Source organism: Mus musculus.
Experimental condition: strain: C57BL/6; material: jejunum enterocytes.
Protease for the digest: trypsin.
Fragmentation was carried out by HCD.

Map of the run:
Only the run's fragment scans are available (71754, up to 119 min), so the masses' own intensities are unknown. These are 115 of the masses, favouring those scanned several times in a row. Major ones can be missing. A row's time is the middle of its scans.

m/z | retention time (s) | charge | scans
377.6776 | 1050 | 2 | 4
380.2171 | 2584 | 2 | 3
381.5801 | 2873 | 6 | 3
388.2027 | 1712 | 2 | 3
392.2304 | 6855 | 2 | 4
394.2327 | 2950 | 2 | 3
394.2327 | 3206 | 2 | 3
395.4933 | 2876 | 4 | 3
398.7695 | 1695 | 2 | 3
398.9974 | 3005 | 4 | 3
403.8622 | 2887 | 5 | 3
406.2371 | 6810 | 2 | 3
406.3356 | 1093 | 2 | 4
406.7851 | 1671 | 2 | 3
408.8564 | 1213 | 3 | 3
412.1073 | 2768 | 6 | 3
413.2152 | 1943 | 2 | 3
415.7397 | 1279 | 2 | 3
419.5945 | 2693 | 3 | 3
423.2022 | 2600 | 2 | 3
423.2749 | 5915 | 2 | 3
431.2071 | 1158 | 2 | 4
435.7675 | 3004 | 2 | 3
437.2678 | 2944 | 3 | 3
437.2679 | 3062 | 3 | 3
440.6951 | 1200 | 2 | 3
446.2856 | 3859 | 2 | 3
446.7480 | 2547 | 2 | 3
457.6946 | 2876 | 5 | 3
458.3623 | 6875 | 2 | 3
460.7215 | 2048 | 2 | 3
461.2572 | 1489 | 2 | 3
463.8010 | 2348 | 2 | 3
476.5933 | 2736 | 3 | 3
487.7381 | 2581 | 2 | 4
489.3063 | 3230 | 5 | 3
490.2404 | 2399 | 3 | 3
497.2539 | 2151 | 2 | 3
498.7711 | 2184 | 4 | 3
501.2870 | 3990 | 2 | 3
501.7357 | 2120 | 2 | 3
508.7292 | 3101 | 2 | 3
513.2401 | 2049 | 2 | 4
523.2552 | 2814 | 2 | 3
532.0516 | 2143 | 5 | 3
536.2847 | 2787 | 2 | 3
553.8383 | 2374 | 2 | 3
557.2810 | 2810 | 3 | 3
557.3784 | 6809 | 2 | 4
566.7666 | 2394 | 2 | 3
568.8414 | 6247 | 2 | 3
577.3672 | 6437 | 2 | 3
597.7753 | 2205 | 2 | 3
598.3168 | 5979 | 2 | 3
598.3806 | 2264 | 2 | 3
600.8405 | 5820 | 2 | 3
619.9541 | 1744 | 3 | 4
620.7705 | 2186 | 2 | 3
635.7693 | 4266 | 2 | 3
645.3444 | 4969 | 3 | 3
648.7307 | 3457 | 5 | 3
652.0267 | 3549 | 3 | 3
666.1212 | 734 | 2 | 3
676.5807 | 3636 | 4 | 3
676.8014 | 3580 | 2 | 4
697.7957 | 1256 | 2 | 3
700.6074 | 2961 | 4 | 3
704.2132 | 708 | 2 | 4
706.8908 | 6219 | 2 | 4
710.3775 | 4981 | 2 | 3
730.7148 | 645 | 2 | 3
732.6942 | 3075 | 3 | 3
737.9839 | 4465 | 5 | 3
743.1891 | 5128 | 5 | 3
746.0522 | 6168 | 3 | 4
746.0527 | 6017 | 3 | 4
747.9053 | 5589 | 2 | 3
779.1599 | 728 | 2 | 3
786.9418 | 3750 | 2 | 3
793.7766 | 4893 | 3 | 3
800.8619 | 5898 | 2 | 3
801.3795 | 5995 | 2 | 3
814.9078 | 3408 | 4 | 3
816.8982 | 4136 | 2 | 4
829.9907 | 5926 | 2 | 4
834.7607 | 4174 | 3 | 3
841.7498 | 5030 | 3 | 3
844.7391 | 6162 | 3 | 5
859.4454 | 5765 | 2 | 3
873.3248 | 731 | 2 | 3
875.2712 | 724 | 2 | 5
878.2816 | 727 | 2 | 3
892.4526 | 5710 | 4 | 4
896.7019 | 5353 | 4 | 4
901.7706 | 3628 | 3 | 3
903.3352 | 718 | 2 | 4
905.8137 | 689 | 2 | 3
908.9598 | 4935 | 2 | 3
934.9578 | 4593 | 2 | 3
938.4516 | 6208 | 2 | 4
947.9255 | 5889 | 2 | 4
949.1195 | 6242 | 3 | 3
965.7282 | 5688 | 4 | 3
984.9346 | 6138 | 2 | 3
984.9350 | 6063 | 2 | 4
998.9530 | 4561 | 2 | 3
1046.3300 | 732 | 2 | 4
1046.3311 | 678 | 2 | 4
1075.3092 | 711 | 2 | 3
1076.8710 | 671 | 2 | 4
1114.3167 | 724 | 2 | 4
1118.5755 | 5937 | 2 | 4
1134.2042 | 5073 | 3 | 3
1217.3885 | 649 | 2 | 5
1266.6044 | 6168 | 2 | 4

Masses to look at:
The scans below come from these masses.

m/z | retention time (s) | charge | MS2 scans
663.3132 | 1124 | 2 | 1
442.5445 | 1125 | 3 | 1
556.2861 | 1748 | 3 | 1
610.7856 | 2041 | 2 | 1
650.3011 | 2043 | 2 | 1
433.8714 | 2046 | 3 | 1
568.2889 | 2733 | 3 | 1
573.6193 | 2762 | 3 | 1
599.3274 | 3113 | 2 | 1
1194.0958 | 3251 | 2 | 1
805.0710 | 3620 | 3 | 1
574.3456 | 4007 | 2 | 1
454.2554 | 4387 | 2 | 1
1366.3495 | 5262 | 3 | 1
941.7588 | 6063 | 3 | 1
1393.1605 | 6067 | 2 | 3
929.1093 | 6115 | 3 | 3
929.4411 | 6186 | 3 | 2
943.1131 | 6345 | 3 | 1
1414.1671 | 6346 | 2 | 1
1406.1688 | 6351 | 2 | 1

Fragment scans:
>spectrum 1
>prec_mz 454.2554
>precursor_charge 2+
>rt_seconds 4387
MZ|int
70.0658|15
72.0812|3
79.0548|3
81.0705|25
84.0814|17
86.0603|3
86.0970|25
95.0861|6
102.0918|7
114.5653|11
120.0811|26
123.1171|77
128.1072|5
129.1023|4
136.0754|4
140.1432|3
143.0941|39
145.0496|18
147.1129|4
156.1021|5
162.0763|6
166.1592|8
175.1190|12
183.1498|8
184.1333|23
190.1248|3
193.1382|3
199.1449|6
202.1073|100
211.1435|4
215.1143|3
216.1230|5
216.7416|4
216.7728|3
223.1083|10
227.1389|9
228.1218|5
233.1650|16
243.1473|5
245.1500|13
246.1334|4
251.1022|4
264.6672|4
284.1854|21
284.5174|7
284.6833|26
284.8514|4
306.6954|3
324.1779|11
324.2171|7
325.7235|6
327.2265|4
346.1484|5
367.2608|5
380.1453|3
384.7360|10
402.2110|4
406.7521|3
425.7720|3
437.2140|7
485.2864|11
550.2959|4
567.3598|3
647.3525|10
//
Interpretation: FLPLFDR
Certainty: possible, 50%
Next best: anything else, possible, 50%
Peak annotations: immonium P (70.0658) | immonium L/I (86.0970) | immonium F (120.0811) | y1 (175.1190) | a2 (233.1650) | b2-H2O (243.1473) | y5^2 (324.1779) | y3 (437.2140) | y4 (550.2959) | y5 (647.3525)

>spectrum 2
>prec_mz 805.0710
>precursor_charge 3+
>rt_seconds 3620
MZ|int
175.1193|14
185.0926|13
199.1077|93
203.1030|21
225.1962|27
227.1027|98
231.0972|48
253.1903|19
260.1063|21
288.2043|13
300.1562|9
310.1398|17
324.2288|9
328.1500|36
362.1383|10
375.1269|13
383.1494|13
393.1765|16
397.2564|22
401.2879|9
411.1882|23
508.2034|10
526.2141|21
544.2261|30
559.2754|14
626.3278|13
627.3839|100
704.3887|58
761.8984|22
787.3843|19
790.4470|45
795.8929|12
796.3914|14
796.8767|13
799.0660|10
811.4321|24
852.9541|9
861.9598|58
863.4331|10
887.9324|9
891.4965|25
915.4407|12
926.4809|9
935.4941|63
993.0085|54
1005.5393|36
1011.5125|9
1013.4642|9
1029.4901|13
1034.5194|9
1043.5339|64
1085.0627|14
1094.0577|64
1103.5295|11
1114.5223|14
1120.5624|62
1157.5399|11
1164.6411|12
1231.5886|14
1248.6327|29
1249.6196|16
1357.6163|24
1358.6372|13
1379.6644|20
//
Interpretation: [Delta:H(2)C(2)]-EATTDFTVDSRPLTQVGGDHIK
Certainty: probable, 90%
Peak annotations: int TT-H2O (185.0926) | a2 (199.1077) | int TT (203.1030) | b2 (227.1027) | a3 (300.1562) | b3-H2O (310.1398) | b3 (328.1500) | y3 (397.2564) | b4-H2O (411.1882) | b5-H2O (526.2141) | b5 (544.2261) | y6 (626.3278) | y13^2 (704.3887) | y14^2 (761.8984) | p-H2O^3 (799.0660) | y15^2 (811.4321) | y16-H2O^2 (852.9541) | y16^2 (861.9598) | y17-H2O^2 (926.4809) | y17^2 (935.4941) | y18^2 (993.0085) | y19-H2O^2 (1034.5194) | y19^2 (1043.5339) | y20^2 (1094.0577) | y21-H2O^2 (1120.5624) | y11 (1164.6411)

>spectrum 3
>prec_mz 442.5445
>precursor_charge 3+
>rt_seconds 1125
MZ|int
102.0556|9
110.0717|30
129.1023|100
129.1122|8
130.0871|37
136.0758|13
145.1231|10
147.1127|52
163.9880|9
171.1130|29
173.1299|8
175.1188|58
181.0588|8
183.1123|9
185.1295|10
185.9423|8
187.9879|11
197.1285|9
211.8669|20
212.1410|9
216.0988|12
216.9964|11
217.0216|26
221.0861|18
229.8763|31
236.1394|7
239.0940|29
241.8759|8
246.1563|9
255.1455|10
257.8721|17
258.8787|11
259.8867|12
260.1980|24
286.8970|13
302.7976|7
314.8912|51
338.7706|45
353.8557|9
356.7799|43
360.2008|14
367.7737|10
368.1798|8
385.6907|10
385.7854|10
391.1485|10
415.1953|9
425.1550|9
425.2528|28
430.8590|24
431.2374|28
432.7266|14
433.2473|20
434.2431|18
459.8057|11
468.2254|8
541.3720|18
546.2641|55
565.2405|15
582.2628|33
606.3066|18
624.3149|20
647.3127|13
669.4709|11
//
Interpretation: GSSHVNPTDANAR
Certainty: confident, 99%
Peak annotations: immonium H (110.0717) | immonium R (129.1122) | y1 (175.1188) | y2 (246.1563) | y3 (360.2008) | y4 (431.2374) | b5 (468.2254) | y5 (546.2641) | b6-NH3 (565.2405) | b6 (582.2628) | y6 (647.3127)

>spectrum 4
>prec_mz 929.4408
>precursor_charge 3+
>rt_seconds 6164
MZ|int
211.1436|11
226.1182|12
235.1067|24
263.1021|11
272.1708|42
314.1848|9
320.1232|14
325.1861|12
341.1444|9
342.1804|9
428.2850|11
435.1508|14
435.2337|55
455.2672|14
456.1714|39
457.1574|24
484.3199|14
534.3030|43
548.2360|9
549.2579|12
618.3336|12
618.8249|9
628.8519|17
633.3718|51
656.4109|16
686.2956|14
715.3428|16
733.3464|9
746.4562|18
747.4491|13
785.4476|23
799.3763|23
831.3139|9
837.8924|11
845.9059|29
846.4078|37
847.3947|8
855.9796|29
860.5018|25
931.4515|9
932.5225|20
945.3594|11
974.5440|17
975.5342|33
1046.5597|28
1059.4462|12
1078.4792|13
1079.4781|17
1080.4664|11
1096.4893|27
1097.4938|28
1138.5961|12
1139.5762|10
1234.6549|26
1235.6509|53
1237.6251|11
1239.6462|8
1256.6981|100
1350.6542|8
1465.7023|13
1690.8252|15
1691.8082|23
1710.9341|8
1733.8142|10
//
Interpretation: DFGDLSFTNVPQDDPYN[Deamidated]NLVVYPR
Certainty: probable, 90%
Peak annotations: int PQ (226.1182) | a2 (235.1067) | b2 (263.1021) | y2 (272.1708) | b3 (320.1232) | int VPQ (325.1861) | int PQD (341.1444) | b4 (435.1508) | y3 (435.2337) | int PQDD (456.1714) | y4 (534.3030) | b5 (548.2360) | y10^2 (618.3336) | y5 (633.3718) | y12^2 (733.3464) | y6 (746.4562) | y14^2 (845.9059) | y14^2 iso1 (846.4078) | y7 (860.5018) | y8 (975.5342) | b10-H2O (1078.4792) | b10-NH3 (1079.4781) | b10 (1096.4893) | b10 iso1 (1097.4938) | y9 (1138.5961) | y10 (1235.6509) | y11 (1350.6542) | y12 (1465.7023) | y14 (1690.8252)

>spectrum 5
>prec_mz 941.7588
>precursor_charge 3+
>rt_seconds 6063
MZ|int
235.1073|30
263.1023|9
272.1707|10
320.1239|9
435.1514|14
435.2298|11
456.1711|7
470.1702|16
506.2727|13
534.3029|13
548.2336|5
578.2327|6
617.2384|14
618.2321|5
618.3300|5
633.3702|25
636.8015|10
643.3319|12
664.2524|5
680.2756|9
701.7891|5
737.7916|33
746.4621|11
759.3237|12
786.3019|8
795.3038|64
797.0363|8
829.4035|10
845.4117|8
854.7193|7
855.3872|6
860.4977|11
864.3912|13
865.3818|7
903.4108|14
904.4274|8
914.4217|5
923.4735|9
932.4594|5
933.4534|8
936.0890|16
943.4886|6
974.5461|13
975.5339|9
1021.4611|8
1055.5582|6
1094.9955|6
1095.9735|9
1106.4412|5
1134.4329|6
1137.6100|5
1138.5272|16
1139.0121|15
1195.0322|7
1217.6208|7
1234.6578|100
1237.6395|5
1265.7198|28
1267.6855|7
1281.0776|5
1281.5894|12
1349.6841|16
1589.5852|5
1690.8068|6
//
Compared with scan 4, the neutral mass is about 36.95 Da heavier. Shared peaks include that scan's b4, b5, y2, y3, y4, y5, y6 and y7. Shifted by that mass, divided by the ion's charge: scan 4's y14^2 to 864.3912.
Interpretation: DFGDLSFTNVPQDDPYNNLVVYPR + a potassium ion in place of a proton (+37.956 Da) (site open)
Certainty: probable, 90%
Peak annotations: a2 (235.1073) | b2 (263.1023) | y2 (272.1707) | b3 (320.1239) | b4 (435.1514) | y3 (435.2298) | y4 (534.3029) | b5 (548.2336) | y5 (633.3702) | y6 (746.4621) | y14-H2O^2 (855.3872) | y7 (860.4977) | y14^2 (864.3912) | b8-H2O (865.3818) | y23^3 (903.4108) | p-NH3^3 (936.0890) | y8 (974.5461) | y17^2 (1021.4611) | y18^2 (1094.9955) | y9 (1137.6100) | y19^2 (1138.5272) | y10-NH3 (1217.6208) | y10 (1234.6578) | y22^2 (1281.0776) | y22^2 iso1 (1281.5894) | y11 (1349.6841)

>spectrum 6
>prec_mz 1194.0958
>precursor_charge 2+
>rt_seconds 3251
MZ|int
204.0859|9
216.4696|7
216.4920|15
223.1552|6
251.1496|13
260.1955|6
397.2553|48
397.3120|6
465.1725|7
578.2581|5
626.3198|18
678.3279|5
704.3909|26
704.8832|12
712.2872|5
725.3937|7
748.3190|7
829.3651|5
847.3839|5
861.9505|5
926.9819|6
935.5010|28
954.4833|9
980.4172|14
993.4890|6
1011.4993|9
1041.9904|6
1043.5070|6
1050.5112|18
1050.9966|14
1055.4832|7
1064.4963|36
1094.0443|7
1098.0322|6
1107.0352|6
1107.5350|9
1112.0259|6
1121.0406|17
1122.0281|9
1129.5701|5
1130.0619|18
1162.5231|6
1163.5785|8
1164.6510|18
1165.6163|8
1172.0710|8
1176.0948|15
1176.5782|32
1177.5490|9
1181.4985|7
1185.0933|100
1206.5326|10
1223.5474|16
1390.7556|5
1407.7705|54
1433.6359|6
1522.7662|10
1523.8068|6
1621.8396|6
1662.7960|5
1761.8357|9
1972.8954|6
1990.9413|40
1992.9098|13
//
Relative to scan 2, the neutral mass is about 26.01 Da lighter. Shared peaks include scan 2's y3, y6, y11, y13^2, y16^2, y17^2 and y20^2.
Interpretation: EATTDFTVDSRPLTQVGGDHIK
Certainty: confident, 99%
Peak annotations: int HI-CO (223.1552) | int HI (251.1496) | y2 (260.1955) | y3 (397.2553) | y6 (626.3198) | y13^2 (704.3909) | y7 (725.3937) | b7-H2O (748.3190) | b8-H2O (847.3839) | y16^2 (861.9505) | y17-NH3^2 (926.9819) | y17^2 (935.5010) | y9 (954.4833) | b9 (980.4172) | b20-H2O^2 (1055.4832) | b20^2 (1064.4963) | y20^2 (1094.0443) | b21-H2O^2 (1112.0259) | b21^2 (1121.0406) | y21^2 (1129.5701) | y11 (1164.6510) | p-H2O^2 (1185.0933) | b11-NH3 (1206.5326) | b11 (1223.5474) | y13-NH3 (1390.7556) | y13 (1407.7705) | y15 (1621.8396) | b15 (1662.7960) | b16 (1761.8357) | b19-H2O (1972.8954) | b19 (1990.9413)

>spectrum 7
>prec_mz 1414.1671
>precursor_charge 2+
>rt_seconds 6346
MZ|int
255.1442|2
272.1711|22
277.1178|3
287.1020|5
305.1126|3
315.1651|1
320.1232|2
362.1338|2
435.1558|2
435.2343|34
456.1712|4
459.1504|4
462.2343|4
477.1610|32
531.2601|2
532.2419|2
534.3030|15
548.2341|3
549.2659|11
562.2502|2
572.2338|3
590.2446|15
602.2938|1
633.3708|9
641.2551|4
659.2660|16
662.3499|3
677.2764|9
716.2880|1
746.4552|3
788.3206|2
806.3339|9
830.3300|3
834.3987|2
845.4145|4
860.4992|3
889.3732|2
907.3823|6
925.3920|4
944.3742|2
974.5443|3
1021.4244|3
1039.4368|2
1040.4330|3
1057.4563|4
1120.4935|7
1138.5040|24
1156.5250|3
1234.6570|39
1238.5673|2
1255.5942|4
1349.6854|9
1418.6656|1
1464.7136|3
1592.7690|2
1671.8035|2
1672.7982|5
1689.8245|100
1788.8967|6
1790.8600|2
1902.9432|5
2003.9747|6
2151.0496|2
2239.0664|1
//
Relative to scan 5, this peptide measures about 4.07 Da heavier. Recurring here: that scan's y3, y4, y5, y6, y7, y8, y10 and y11.
Interpretation: [Acetyl]-DFGDLSFTNVPQDDPYNNLVVYPR
Certainty: probable, 85%
Next best: anything else, unlikely, 15%
Peak annotations: y2-NH3 (255.1442) | y2 (272.1711) | a2 (277.1178) | b2-H2O (287.1020) | b2 (305.1126) | int TNV (315.1651) | int FGD (320.1232) | b3 (362.1338) | y3 (435.2343) | int PQDD (456.1712) | b4-H2O (459.1504) | int FTNV (462.2343) | b4 (477.1610) | y4 (534.3030) | a5 (562.2502) | b5-H2O (572.2338) | b5 (590.2446) | int PYNNL (602.2938) | y5 (633.3708) | b6-H2O (659.2660) | b6 (677.2764) | int PQDDPY (716.2880) | y6 (746.4552) | b7-H2O (806.3339) | y14^2 (845.4145) | y7 (860.4992) | b8-H2O (907.3823) | b8 (925.3920) | y8 (974.5443) | b9-H2O (1021.4244) | b9 (1039.4368) | b9 iso1 (1040.4330) | b10-H2O (1120.4935) | b10 (1138.5040) | y10 (1234.6570) | y11 (1349.6854) | y12 (1464.7136) | y13 (1592.7690) | y14-H2O (1671.8035) | y14-NH3 (1672.7982) | y14 (1689.8245) | y15 (1788.8967) | y16 (1902.9432) | y17 (2003.9747) | y18 (2151.0496)

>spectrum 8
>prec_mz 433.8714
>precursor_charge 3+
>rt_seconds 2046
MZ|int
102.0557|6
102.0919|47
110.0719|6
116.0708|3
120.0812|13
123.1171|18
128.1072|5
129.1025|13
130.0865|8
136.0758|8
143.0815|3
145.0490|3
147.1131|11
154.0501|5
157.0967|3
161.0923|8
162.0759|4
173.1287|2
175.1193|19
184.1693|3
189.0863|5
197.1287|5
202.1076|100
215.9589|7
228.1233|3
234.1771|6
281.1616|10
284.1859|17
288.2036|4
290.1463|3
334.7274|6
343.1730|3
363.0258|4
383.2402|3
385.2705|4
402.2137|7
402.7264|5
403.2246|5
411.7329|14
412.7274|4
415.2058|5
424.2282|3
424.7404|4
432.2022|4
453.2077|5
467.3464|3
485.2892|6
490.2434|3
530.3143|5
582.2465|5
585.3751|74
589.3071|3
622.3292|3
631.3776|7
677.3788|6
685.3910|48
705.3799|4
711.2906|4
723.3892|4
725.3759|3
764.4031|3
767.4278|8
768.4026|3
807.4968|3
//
Interpretation: ADRFVEEYDR
Certainty: probable, 90%
Peak annotations: immonium E (102.0557) | immonium F (120.0812) | immonium Y (136.0758) | y1 (175.1193) | y2 (290.1463) | b3 (343.1730) | y3 (453.2077) | b4 (490.2434) | y4 (582.2465) | b5 (589.3071) | y5 (711.2906)

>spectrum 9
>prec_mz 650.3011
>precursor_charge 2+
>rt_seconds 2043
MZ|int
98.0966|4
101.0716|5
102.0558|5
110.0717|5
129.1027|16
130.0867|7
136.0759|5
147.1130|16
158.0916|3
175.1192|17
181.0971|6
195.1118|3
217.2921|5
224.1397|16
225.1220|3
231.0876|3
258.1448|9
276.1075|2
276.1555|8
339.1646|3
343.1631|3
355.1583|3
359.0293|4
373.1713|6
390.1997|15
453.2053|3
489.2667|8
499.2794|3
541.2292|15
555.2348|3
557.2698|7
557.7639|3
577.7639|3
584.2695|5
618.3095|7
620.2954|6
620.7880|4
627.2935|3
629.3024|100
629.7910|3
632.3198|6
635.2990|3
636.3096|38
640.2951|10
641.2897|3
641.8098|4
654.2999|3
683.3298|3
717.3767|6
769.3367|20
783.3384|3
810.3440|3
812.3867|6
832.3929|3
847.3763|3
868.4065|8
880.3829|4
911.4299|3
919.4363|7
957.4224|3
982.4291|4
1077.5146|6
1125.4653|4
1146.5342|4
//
Interpretation: ADRFVEEYDR
Certainty: probable, 90%
Peak annotations: immonium Y (136.0759) | y1-NH3 (158.0916) | y1 (175.1192) | b3 (343.1631) | y3 (453.2053) | y8^2 (557.2698) | p-H2O^2 (641.2897) | y6 (810.3440) | b7 (847.3763) | y7 (957.4224) | b9 (1125.4653)

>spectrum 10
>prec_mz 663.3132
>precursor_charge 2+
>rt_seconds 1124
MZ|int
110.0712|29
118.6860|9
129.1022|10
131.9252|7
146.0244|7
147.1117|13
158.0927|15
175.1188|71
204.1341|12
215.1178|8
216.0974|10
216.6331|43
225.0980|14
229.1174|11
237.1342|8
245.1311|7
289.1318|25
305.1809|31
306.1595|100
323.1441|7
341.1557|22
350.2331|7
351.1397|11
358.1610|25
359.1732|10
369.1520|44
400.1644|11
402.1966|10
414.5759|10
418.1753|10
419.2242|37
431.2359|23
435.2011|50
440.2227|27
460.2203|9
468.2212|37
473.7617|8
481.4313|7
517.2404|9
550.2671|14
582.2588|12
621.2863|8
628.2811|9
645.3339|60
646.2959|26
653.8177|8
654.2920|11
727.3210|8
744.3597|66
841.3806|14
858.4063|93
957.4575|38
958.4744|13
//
The same neutral mass as scan 3, at another charge and at about the same time. Recurring here: that scan's b5, b6, y1 and y4.
Interpretation: GSSHVNPTDANAR
Certainty: probable, 90%
Peak annotations: immonium H (110.0712) | y1-NH3 (158.0927) | y1 (175.1188) | a4 (341.1557) | b4-H2O (351.1397) | b4 (369.1520) | y4 (431.2359) | a5 (440.2227) | b5 (468.2212) | b6 (582.2588) | y7 (744.3597) | y8-NH3 (841.3806) | y8 (858.4063)

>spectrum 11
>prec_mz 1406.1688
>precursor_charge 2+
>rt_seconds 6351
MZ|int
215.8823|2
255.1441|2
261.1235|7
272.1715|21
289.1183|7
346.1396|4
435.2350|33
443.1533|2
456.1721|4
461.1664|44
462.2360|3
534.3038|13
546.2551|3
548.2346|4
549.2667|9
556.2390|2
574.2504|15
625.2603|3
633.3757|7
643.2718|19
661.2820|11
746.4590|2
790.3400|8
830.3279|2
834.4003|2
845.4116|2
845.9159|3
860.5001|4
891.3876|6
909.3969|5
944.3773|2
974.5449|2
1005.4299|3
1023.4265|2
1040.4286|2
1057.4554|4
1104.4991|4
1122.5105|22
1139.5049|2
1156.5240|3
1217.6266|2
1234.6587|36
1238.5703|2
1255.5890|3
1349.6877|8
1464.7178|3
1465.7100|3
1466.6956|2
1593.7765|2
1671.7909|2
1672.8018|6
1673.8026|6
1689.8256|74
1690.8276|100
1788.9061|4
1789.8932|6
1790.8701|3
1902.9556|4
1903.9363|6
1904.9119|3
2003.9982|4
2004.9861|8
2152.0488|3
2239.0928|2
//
Compared with scan 5, this peptide measures about 11.93 Da lighter. Shared peaks include scan 5's y3, y4, y5, y6, y7, y8, y10 and y11.
Interpretation: [Delta:H(2)C(2)]-DFGDLSFTNVPQDDPYNNLVVYPR
Certainty: probable, 90%
Peak annotations: y2-NH3 (255.1441) | a2 (261.1235) | y2 (272.1715) | b2 (289.1183) | b3 (346.1396) | y3 (435.2350) | b4-H2O (443.1533) | int PQDD (456.1721) | b4 (461.1664) | int FTNV (462.2360) | y4 (534.3038) | a5 (546.2551) | b5-H2O (556.2390) | b5 (574.2504) | y5 (633.3757) | b6-H2O (643.2718) | b6 (661.2820) | y6 (746.4590) | b7-H2O (790.3400) | y14^2 (845.4116) | y14^2 iso1 (845.9159) | y7 (860.5001) | b8-H2O (891.3876) | b8 (909.3969) | y8 (974.5449) | b9-H2O (1005.4299) | b10-H2O (1104.4991) | b10 (1122.5105) | y10-NH3 (1217.6266) | y10 (1234.6587) | y11 (1349.6877) | y12 (1464.7178) | y12 iso1 (1465.7100) | y14-NH3 (1672.8018) | y14-NH3 iso1 (1673.8026) | y14 (1689.8256) | y14 iso1 (1690.8276) | y15 (1788.9061) | y17 (2003.9982) | y17 iso1 (2004.9861)

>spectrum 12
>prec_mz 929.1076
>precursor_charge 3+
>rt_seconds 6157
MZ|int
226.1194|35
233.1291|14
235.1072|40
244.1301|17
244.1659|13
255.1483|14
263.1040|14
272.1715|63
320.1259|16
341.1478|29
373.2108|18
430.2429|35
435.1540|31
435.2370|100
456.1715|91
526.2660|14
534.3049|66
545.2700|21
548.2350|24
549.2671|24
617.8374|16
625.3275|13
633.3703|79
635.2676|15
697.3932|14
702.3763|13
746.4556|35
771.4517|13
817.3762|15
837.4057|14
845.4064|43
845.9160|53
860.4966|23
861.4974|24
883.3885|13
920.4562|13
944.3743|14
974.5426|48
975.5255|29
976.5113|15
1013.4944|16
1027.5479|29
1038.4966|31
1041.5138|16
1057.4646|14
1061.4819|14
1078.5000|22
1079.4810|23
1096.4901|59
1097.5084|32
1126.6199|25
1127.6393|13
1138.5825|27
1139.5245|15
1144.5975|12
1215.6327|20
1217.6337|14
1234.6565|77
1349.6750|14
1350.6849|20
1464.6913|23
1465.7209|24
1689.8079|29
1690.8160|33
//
Compared with scan 4, the neutral mass is about 1.00 Da lighter. Shared peaks include that scan's b5, b10, y2, y3, y4, y5, y6 and y7. Shifted by that mass, divided by the ion's charge: scan 4's y8 to 974.5426, y10 to 1234.6565, y10^2 to 617.8374, y11 to 1349.6750, y12 to 1464.6913.
Interpretation: DFGDLSFTNVPQDDPYNNLVVYPR
Certainty: confident, 99%
Peak annotations: int PQ (226.1194) | a2 (235.1072) | y2-NH3 (255.1483) | b2 (263.1040) | y2 (272.1715) | b3 (320.1259) | int PQD (341.1478) | b4 (435.1540) | y3 (435.2370) | int PQDD (456.1715) | y4 (534.3049) | b5 (548.2350) | y10^2 (617.8374) | y5 (633.3703) | b6 (635.2676) | y6 (746.4556) | y14^2 (845.4064) | y7 (860.4966) | y7 iso1 (861.4974) | b8 (883.3885) | y8 (974.5426) | b10-H2O (1078.5000) | b10-NH3 (1079.4810) | b10 (1096.4901) | y10-NH3 (1217.6337) | y10 (1234.6565) | y11 (1349.6750) | y11 iso1 (1350.6849) | y12 (1464.6913) | y14 (1689.8079) | y14 iso1 (1690.8160)

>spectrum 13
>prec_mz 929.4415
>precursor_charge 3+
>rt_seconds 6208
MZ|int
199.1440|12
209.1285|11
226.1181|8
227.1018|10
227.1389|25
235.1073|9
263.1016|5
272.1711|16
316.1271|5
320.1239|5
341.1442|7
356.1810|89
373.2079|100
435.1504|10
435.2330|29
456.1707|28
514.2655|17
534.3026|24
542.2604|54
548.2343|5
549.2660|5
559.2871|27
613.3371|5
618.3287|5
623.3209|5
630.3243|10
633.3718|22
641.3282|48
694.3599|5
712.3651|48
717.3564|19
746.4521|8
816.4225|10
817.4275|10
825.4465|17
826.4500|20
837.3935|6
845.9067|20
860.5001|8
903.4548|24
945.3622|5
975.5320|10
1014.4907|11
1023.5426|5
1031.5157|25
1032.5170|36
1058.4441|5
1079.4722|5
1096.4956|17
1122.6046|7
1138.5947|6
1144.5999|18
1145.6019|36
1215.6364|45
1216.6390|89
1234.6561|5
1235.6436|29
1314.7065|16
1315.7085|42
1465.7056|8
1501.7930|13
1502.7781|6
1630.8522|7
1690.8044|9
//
The same precursor as scan 4. The peaks in common include scan 4's y7, y8, y9, y10, y10^2, y12, y14 and y14^2.
Interpretation: DFGDLSFTNVPQDDPYN[Deamidated]NLVVYPR
Certainty: probable, 85%
Next best: DFGDLSFTNVPQDDPYNN[Deamidated]LVVYPR, unlikely, 5%
Positional isomers that this scan does not fully resolve.
Peak annotations (first sequence): a2 (235.1073) | b2 (263.1016) | y2 (272.1711) | b3 (320.1239) | int PQD (341.1442) | b4 (435.1504) | y3 (435.2330) | int PQDD (456.1707) | y4 (534.3026) | b5 (548.2343) | y10^2 (618.3287) | y5 (633.3718) | y6 (746.4521) | y14-NH3^2 (837.3935) | y14^2 (845.9067) | y7 (860.5001) | y8 (975.5320) | b10-NH3 (1079.4722) | b10 (1096.4956) | y9 (1138.5947) | y10 (1235.6436) | y12 (1465.7056) | y14 (1690.8044)

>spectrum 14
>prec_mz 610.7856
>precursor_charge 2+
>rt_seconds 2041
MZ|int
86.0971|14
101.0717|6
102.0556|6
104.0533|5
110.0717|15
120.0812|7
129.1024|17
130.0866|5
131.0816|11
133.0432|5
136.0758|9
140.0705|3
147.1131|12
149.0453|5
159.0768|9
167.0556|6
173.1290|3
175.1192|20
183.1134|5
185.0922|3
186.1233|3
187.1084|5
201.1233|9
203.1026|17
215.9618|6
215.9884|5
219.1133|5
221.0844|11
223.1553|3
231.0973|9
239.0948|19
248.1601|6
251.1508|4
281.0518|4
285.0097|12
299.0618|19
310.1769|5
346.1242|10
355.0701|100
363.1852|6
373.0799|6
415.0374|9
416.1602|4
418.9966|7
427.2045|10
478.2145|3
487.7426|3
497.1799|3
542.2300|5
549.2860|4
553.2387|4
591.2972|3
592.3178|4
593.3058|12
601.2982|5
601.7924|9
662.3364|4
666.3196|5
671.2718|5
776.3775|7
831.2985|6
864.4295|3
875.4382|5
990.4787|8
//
Interpretation: TEDVNALDSEK
Certainty: confident, 99%
Peak annotations: immonium L/I (86.0971) | immonium E (102.0556) | y1-H2O (129.1024) | y1-NH3 (130.0866) | y1 (147.1131) | a2 (203.1026) | b2 (231.0973) | b3 (346.1242) | y3 (363.1852) | y4 (478.2145) | y5 (591.2972) | y6 (662.3364) | y7 (776.3775) | y8 (875.4382) | y9 (990.4787)
Apparently also in the isolation window: SAEQHLISMC[Carbamidomethyl]EDHDR (3+, m/z 609.93): b2 (159.0768) | y1 (175.1192) | y3 (427.2045) | y4 (542.2300) | b5 (553.2387) | b6 (666.3196) | y5 (671.2718) | y6 (831.2985)

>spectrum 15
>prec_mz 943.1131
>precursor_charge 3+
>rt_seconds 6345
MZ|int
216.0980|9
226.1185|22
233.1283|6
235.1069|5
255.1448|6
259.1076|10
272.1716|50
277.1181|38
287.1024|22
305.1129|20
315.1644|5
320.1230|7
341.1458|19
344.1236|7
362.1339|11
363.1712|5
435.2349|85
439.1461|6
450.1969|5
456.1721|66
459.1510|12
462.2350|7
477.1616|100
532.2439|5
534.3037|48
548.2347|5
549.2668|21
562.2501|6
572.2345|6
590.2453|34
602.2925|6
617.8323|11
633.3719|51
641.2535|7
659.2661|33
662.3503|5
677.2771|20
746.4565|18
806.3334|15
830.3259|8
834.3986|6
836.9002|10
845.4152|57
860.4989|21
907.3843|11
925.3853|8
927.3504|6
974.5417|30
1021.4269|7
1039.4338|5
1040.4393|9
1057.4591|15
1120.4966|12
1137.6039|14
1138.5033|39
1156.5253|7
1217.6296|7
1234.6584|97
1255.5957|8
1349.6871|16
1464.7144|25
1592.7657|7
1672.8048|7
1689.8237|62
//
The same neutral mass as scan 7, in a different charge state and at about the same time. Shared peaks include scan 7's y7, y8, y10, y11, y12, y13, y14 and y14^2.
Interpretation: [Acetyl]-DFGDLSFTNVPQDDPYNNLVVYPR
Certainty: likely, 70%
Next best: anything else, unlikely, 30%
Peak annotations: int TN (216.0980) | int PQ (226.1185) | int SF (235.1069) | y2-NH3 (255.1448) | y2 (272.1716) | a2 (277.1181) | b2-H2O (287.1024) | b2 (305.1129) | int TNV (315.1644) | int FGD (320.1230) | int PQD (341.1458) | b3-H2O (344.1236) | b3 (362.1339) | y3 (435.2349) | int SFTN (450.1969) | int PQDD (456.1721) | b4-H2O (459.1510) | int FTNV (462.2350) | b4 (477.1616) | y4 (534.3037) | a5 (562.2501) | b5-H2O (572.2345) | b5 (590.2453) | int PYNNL (602.2925) | y10^2 (617.8323) | y5 (633.3719) | b6-H2O (659.2661) | b6 (677.2771) | y6 (746.4565) | b7-H2O (806.3334) | y14-NH3^2 (836.9002) | y14^2 (845.4152) | y7 (860.4989) | b8-H2O (907.3843) | b8 (925.3853) | y8 (974.5417) | b9-H2O (1021.4269) | b9 (1039.4338) | b10-H2O (1120.4966) | y9 (1137.6039) | b10 (1138.5033) | y10-NH3 (1217.6296) | y10 (1234.6584) | y11 (1349.6871) | y12 (1464.7144) | y13 (1592.7657) | y14-NH3 (1672.8048) | y14 (1689.8237)

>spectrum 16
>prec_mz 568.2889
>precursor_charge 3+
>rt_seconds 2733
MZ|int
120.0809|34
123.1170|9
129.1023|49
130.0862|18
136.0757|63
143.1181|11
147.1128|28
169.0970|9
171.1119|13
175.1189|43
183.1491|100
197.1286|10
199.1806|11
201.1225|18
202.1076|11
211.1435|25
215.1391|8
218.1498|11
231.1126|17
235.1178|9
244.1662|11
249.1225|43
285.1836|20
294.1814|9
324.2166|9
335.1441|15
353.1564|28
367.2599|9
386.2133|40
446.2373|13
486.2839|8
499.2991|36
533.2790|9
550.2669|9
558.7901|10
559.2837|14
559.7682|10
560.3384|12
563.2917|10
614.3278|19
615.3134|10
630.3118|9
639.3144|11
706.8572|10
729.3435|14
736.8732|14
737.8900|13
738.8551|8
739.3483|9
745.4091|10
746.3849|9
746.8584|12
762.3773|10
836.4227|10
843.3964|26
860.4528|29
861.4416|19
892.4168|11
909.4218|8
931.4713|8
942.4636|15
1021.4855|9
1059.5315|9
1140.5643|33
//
Interpretation: [Delta:H(2)C(2)]-ALSQHPTVNDDLPNR
Certainty: probable, 85%
Next best: anything else, unlikely, 15%
Peak annotations: y1 (175.1189) | a2 (183.1491) | b2 (211.1435) | int SQH-H2O (335.1441) | int SQH (353.1564) | y3 (386.2133) | y4 (499.2991) | b5 (563.2917) | y5 (614.3278) | y11-H2O^2 (630.3118) | y11^2 (639.3144) | y6 (729.3435) | y13^2 (746.8584) | y7 (843.3964) | b8 (860.4528) | y8 (942.4636) | y10 (1140.5643)

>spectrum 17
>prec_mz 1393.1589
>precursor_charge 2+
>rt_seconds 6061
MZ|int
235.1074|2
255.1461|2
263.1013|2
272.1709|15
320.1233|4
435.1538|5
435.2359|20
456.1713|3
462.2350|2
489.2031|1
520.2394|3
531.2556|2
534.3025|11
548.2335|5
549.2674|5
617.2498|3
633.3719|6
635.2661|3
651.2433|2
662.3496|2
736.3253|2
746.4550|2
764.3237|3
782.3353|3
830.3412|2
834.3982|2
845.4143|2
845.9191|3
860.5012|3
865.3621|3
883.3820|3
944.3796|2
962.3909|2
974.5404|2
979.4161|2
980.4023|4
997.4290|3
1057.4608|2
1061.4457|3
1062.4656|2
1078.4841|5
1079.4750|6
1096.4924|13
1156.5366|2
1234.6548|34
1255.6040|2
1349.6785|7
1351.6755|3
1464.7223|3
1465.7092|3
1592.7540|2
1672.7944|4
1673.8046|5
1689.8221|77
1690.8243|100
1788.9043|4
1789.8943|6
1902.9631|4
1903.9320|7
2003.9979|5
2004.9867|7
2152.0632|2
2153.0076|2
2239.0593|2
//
Same neutral mass as scan 12, in a different charge state, but 2 min earlier. Shared peaks include that scan's y6, y7, y8, y10, y11, y12, y14 and y14^2.
Interpretation: DFGDLSFTNVPQDDPYNNLVVYPR
Certainty: confident, 99%
Peak annotations: a2 (235.1074) | y2-NH3 (255.1461) | b2 (263.1013) | y2 (272.1709) | b3 (320.1233) | b4 (435.1538) | y3 (435.2359) | int PQDD (456.1713) | int FTNV (462.2350) | a5 (520.2394) | y4 (534.3025) | b5 (548.2335) | b6-H2O (617.2498) | y5 (633.3719) | b6 (635.2661) | y6 (746.4550) | b7-H2O (764.3237) | b7 (782.3353) | y14^2 (845.4143) | y14^2 iso1 (845.9191) | y7 (860.5012) | b8-H2O (865.3621) | b8 (883.3820) | y8 (974.5404) | b9-H2O (979.4161) | b9-NH3 (980.4023) | b9 (997.4290) | b10-H2O (1078.4841) | b10-NH3 (1079.4750) | b10 (1096.4924) | y10 (1234.6548) | y11 (1349.6785) | y12 (1464.7223) | y13 (1592.7540) | y14-NH3 (1672.7944) | y14-NH3 iso1 (1673.8046) | y14 (1689.8221) | y14 iso1 (1690.8243) | y15 (1788.9043) | y15 iso1 (1789.8943) | y17 (2003.9979) | y17 iso1 (2004.9867)

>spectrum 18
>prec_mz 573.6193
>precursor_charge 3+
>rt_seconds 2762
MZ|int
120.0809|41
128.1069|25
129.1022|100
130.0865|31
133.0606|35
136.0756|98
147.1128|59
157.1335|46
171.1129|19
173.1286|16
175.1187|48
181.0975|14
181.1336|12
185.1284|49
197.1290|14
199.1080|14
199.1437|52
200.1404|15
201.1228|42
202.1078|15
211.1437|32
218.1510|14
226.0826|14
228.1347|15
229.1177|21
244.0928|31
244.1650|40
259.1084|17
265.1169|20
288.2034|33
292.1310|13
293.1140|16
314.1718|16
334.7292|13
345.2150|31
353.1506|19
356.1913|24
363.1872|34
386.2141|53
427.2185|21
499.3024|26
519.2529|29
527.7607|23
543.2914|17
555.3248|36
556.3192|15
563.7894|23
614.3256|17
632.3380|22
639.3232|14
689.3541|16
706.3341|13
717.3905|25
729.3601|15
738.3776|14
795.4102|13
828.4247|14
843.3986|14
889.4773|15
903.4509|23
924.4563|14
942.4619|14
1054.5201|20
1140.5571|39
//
Against scan 16, the neutral mass is about 15.99 Da heavier. Shared peaks include that scan's y3, y4, y5, y6, y7, y8, y10 and y11^2.
Interpretation: [Acetyl]-ALSQHPTVNDDLPNR
Certainty: likely, 80%
Next best: anything else, unlikely, 20%
Peak annotations: y1 (175.1187) | a2 (199.1437) | b3 (314.1718) | y3 (386.2141) | y4 (499.3024) | y5 (614.3256) | y11^2 (639.3232) | y6 (729.3601) | y7 (843.3986) | y8-H2O (924.4563) | y8 (942.4619) | y10 (1140.5571)

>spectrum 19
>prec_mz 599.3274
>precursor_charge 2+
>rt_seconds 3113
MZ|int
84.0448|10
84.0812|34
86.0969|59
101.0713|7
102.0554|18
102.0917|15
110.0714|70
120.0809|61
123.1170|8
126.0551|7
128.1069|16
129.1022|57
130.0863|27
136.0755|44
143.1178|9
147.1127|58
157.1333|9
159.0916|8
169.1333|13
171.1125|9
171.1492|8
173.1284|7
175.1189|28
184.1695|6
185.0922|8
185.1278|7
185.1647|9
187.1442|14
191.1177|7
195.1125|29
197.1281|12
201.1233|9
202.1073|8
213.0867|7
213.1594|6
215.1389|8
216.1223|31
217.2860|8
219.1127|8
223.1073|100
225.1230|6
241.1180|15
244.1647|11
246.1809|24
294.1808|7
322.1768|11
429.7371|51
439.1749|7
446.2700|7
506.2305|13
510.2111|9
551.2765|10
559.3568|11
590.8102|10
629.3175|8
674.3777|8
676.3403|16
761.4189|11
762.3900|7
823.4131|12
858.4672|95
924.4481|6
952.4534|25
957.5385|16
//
Interpretation: [Acetyl]-TPVPSDIAISR
Certainty: likely, 80%
Next best: anything else, unlikely, 20%
Peak annotations: immonium L/I (86.0969) | y1 (175.1189) | b2-H2O (223.1073) | b2 (241.1180) | int PVP (294.1808) | b3-H2O (322.1768) | y8^2 (429.7371) | y4 (446.2700) | y5 (559.3568) | p-NH3^2 (590.8102) | y6 (674.3777) | y7 (761.4189) | b8 (823.4131) | y8 (858.4672) | y9 (957.5385)

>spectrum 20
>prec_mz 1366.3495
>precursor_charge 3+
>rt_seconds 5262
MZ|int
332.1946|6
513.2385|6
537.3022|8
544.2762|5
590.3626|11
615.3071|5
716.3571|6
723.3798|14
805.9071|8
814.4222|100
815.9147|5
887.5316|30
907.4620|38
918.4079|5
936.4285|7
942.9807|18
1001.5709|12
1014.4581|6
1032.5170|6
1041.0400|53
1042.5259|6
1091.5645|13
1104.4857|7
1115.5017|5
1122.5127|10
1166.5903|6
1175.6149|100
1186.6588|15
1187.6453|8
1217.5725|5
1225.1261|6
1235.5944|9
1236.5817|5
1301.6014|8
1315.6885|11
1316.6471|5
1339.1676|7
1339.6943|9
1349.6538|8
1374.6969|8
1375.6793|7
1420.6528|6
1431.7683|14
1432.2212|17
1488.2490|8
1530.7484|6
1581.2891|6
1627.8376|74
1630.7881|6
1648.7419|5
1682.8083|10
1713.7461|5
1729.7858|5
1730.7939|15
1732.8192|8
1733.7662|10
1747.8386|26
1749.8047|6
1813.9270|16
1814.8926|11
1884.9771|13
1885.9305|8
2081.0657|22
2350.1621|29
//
Interpretation: LFATEATSDWLNANNVPATPVAWPSQEGQNPSLSSIRK
Certainty: probable, 90%
Peak annotations: b3 (332.1946) | int PATPVA (537.3022) | b5-H2O (544.2762) | y5 (590.3626) | b6-H2O (615.3071) | b7-H2O (716.3571) | y15-NH3^2 (805.9071) | y15^2 (814.4222) | y8 (887.5316) | y16^2 (907.4620) | b9-H2O (918.4079) | b9 (936.4285) | y17^2 (942.9807) | y9 (1001.5709) | y19-NH3^2 (1032.5170) | y19^2 (1041.0400) | y20^2 (1091.5645) | b10-H2O (1104.4857) | b10 (1122.5127) | y22-H2O^2 (1166.5903) | y22^2 (1175.6149) | y11 (1186.6588) | b11-H2O (1217.5725) | y23^2 (1225.1261) | b11 (1235.5944) | y12 (1315.6885) | y25^2 (1339.1676) | b12 (1349.6538) | y26^2 (1374.6969) | b13 (1420.6528) | y28^2 (1488.2490) | y29^2 (1581.2891) | y15 (1627.8376) | b15 (1648.7419) | b16-H2O (1729.7858) | b16-NH3 (1730.7939) | b16 (1747.8386) | y16 (1813.9270) | y17 (1884.9771) | y19 (2081.0657)

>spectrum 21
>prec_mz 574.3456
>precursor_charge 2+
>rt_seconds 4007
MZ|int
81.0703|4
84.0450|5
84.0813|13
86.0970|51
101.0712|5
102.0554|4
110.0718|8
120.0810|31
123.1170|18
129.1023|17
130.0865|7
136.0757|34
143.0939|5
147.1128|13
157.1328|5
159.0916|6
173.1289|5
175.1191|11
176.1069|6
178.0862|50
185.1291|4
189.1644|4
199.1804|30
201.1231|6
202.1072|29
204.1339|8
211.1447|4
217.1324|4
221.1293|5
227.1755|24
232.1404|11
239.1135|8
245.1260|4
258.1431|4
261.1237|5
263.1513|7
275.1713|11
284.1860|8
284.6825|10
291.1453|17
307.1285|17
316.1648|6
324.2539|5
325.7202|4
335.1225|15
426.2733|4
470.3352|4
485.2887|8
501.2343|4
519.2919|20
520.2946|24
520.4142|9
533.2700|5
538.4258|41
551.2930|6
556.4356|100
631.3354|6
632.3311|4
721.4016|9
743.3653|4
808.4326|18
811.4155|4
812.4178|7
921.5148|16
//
Interpretation: ILLSGIYNVR
Certainty: confident, 99%
Peak annotations: immonium L/I (86.0970) | immonium Y (136.0757) | y1 (175.1191) | a2 (199.1804) | b2 (227.1755) | int LSG (258.1431) | y4 (551.2930) | y6 (721.4016) | y7 (808.4326) | y8 (921.5148)

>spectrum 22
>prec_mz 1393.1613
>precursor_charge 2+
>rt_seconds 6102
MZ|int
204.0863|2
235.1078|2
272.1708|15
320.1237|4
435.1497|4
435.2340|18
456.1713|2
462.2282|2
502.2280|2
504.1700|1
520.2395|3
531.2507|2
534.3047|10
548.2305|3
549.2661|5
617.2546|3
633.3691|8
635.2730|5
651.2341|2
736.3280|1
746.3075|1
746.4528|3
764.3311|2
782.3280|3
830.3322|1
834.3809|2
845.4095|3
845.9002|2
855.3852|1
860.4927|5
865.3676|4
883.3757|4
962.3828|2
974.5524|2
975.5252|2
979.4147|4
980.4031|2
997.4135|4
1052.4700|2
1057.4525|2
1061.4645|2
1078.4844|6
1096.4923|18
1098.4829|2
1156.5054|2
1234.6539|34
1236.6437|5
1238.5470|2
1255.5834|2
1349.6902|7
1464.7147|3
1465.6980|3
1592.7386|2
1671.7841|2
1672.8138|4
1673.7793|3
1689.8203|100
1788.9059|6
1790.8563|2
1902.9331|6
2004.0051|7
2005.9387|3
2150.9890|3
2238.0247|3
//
Same precursor as scan 17. Recurring here: that scan's y10, y11, y12, y13, y14, y14^2, y15 and y17.
Interpretation: DFGDLSFTNVPQDDPYNNLVVYPR
Certainty: confident, 99%
Peak annotations: a2 (235.1078) | y2 (272.1708) | b3 (320.1237) | b4 (435.1497) | y3 (435.2340) | int PQDD (456.1713) | a5 (520.2395) | y4 (534.3047) | b5 (548.2305) | b6-H2O (617.2546) | y5 (633.3691) | b6 (635.2730) | y6 (746.4528) | b7-H2O (764.3311) | b7 (782.3280) | y14^2 (845.4095) | a8 (855.3852) | y7 (860.4927) | b8-H2O (865.3676) | b8 (883.3757) | y8 (974.5524) | b9-H2O (979.4147) | b9-NH3 (980.4031) | b9 (997.4135) | b10-H2O (1078.4844) | b10 (1096.4923) | y10 (1234.6539) | y11 (1349.6902) | y12 (1464.7147) | y13 (1592.7386) | y14-H2O (1671.7841) | y14-NH3 (1672.8138) | y14 (1689.8203) | y15 (1788.9059) | y16 (1902.9331) | y17 (2004.0051)

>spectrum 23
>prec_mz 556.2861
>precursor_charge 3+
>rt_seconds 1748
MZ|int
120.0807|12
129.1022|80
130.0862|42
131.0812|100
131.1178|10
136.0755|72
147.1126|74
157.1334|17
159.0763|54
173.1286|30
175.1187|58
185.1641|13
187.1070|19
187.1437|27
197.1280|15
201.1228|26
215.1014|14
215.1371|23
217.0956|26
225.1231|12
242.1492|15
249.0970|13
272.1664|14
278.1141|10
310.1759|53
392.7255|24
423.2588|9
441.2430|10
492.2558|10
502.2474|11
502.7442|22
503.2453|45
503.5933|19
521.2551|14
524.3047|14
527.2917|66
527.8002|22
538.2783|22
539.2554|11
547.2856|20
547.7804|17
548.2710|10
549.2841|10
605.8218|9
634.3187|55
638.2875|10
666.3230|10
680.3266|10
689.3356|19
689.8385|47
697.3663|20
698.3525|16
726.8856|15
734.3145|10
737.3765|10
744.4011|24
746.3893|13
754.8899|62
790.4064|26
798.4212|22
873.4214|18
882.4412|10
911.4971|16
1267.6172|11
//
Interpretation: SALQHEKEGYTIYK
Certainty: confident, 99%
Peak annotations: y1-H2O (129.1022) | y1-NH3 (130.0862) | a2 (131.0812) | immonium Y (136.0755) | y1 (147.1126) | b2 (159.0763) | int TI-CO (187.1437) | int TI-H2O (197.1280) | int TI (215.1371) | int LQ (242.1492) | y2 (310.1759) | y3 (423.2588) | y8-H2O^2 (492.2558) | y12^3 (503.5933) | y4 (524.3047) | y10^2 (634.3187) | b6 (666.3230) | y11-H2O^2 (689.3356) | y11-NH3^2 (689.8385) | y11^2 (698.3525) | y6 (744.4011) | y12-NH3^2 (746.3893) | y12^2 (754.8899) | y13^2 (790.4064) | y7 (873.4214) | y10 (1267.6172)

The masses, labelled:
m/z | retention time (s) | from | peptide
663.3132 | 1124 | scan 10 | GSSHVNPTDANAR
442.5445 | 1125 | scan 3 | GSSHVNPTDANAR
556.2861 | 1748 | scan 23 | SALQHEKEGYTIYK
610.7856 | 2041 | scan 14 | TEDVNALDSEK
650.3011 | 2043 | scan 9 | ADRFVEEYDR
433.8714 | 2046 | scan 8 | ADRFVEEYDR
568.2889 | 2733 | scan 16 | [Delta:H(2)C(2)]-ALSQHPTVNDDLPNR
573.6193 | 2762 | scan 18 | [Acetyl]-ALSQHPTVNDDLPNR (uncertain)
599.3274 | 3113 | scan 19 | [Acetyl]-TPVPSDIAISR (uncertain)
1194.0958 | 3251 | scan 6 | EATTDFTVDSRPLTQVGGDHIK
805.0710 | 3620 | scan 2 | [Delta:H(2)C(2)]-EATTDFTVDSRPLTQVGGDHIK
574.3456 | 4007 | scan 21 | ILLSGIYNVR
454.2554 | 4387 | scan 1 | FLPLFDR (uncertain)
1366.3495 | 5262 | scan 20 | LFATEATSDWLNANNVPATPVAWPSQEGQNPSLSSIRK
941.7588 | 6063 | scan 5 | DFGDLSFTNVPQDDPYNNLVVYPR, carrying a potassium ion in place of a proton (+37.956 Da) at an undetermined site
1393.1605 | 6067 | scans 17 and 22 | DFGDLSFTNVPQDDPYNNLVVYPR
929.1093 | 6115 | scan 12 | DFGDLSFTNVPQDDPYNNLVVYPR
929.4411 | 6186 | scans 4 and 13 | DFGDLSFTNVPQDDPYN[Deamidated]NLVVYPR
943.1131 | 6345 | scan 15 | [Acetyl]-DFGDLSFTNVPQDDPYNNLVVYPR (uncertain)
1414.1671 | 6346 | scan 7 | [Acetyl]-DFGDLSFTNVPQDDPYNNLVVYPR
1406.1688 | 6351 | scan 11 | [Delta:H(2)C(2)]-DFGDLSFTNVPQDDPYNNLVVYPR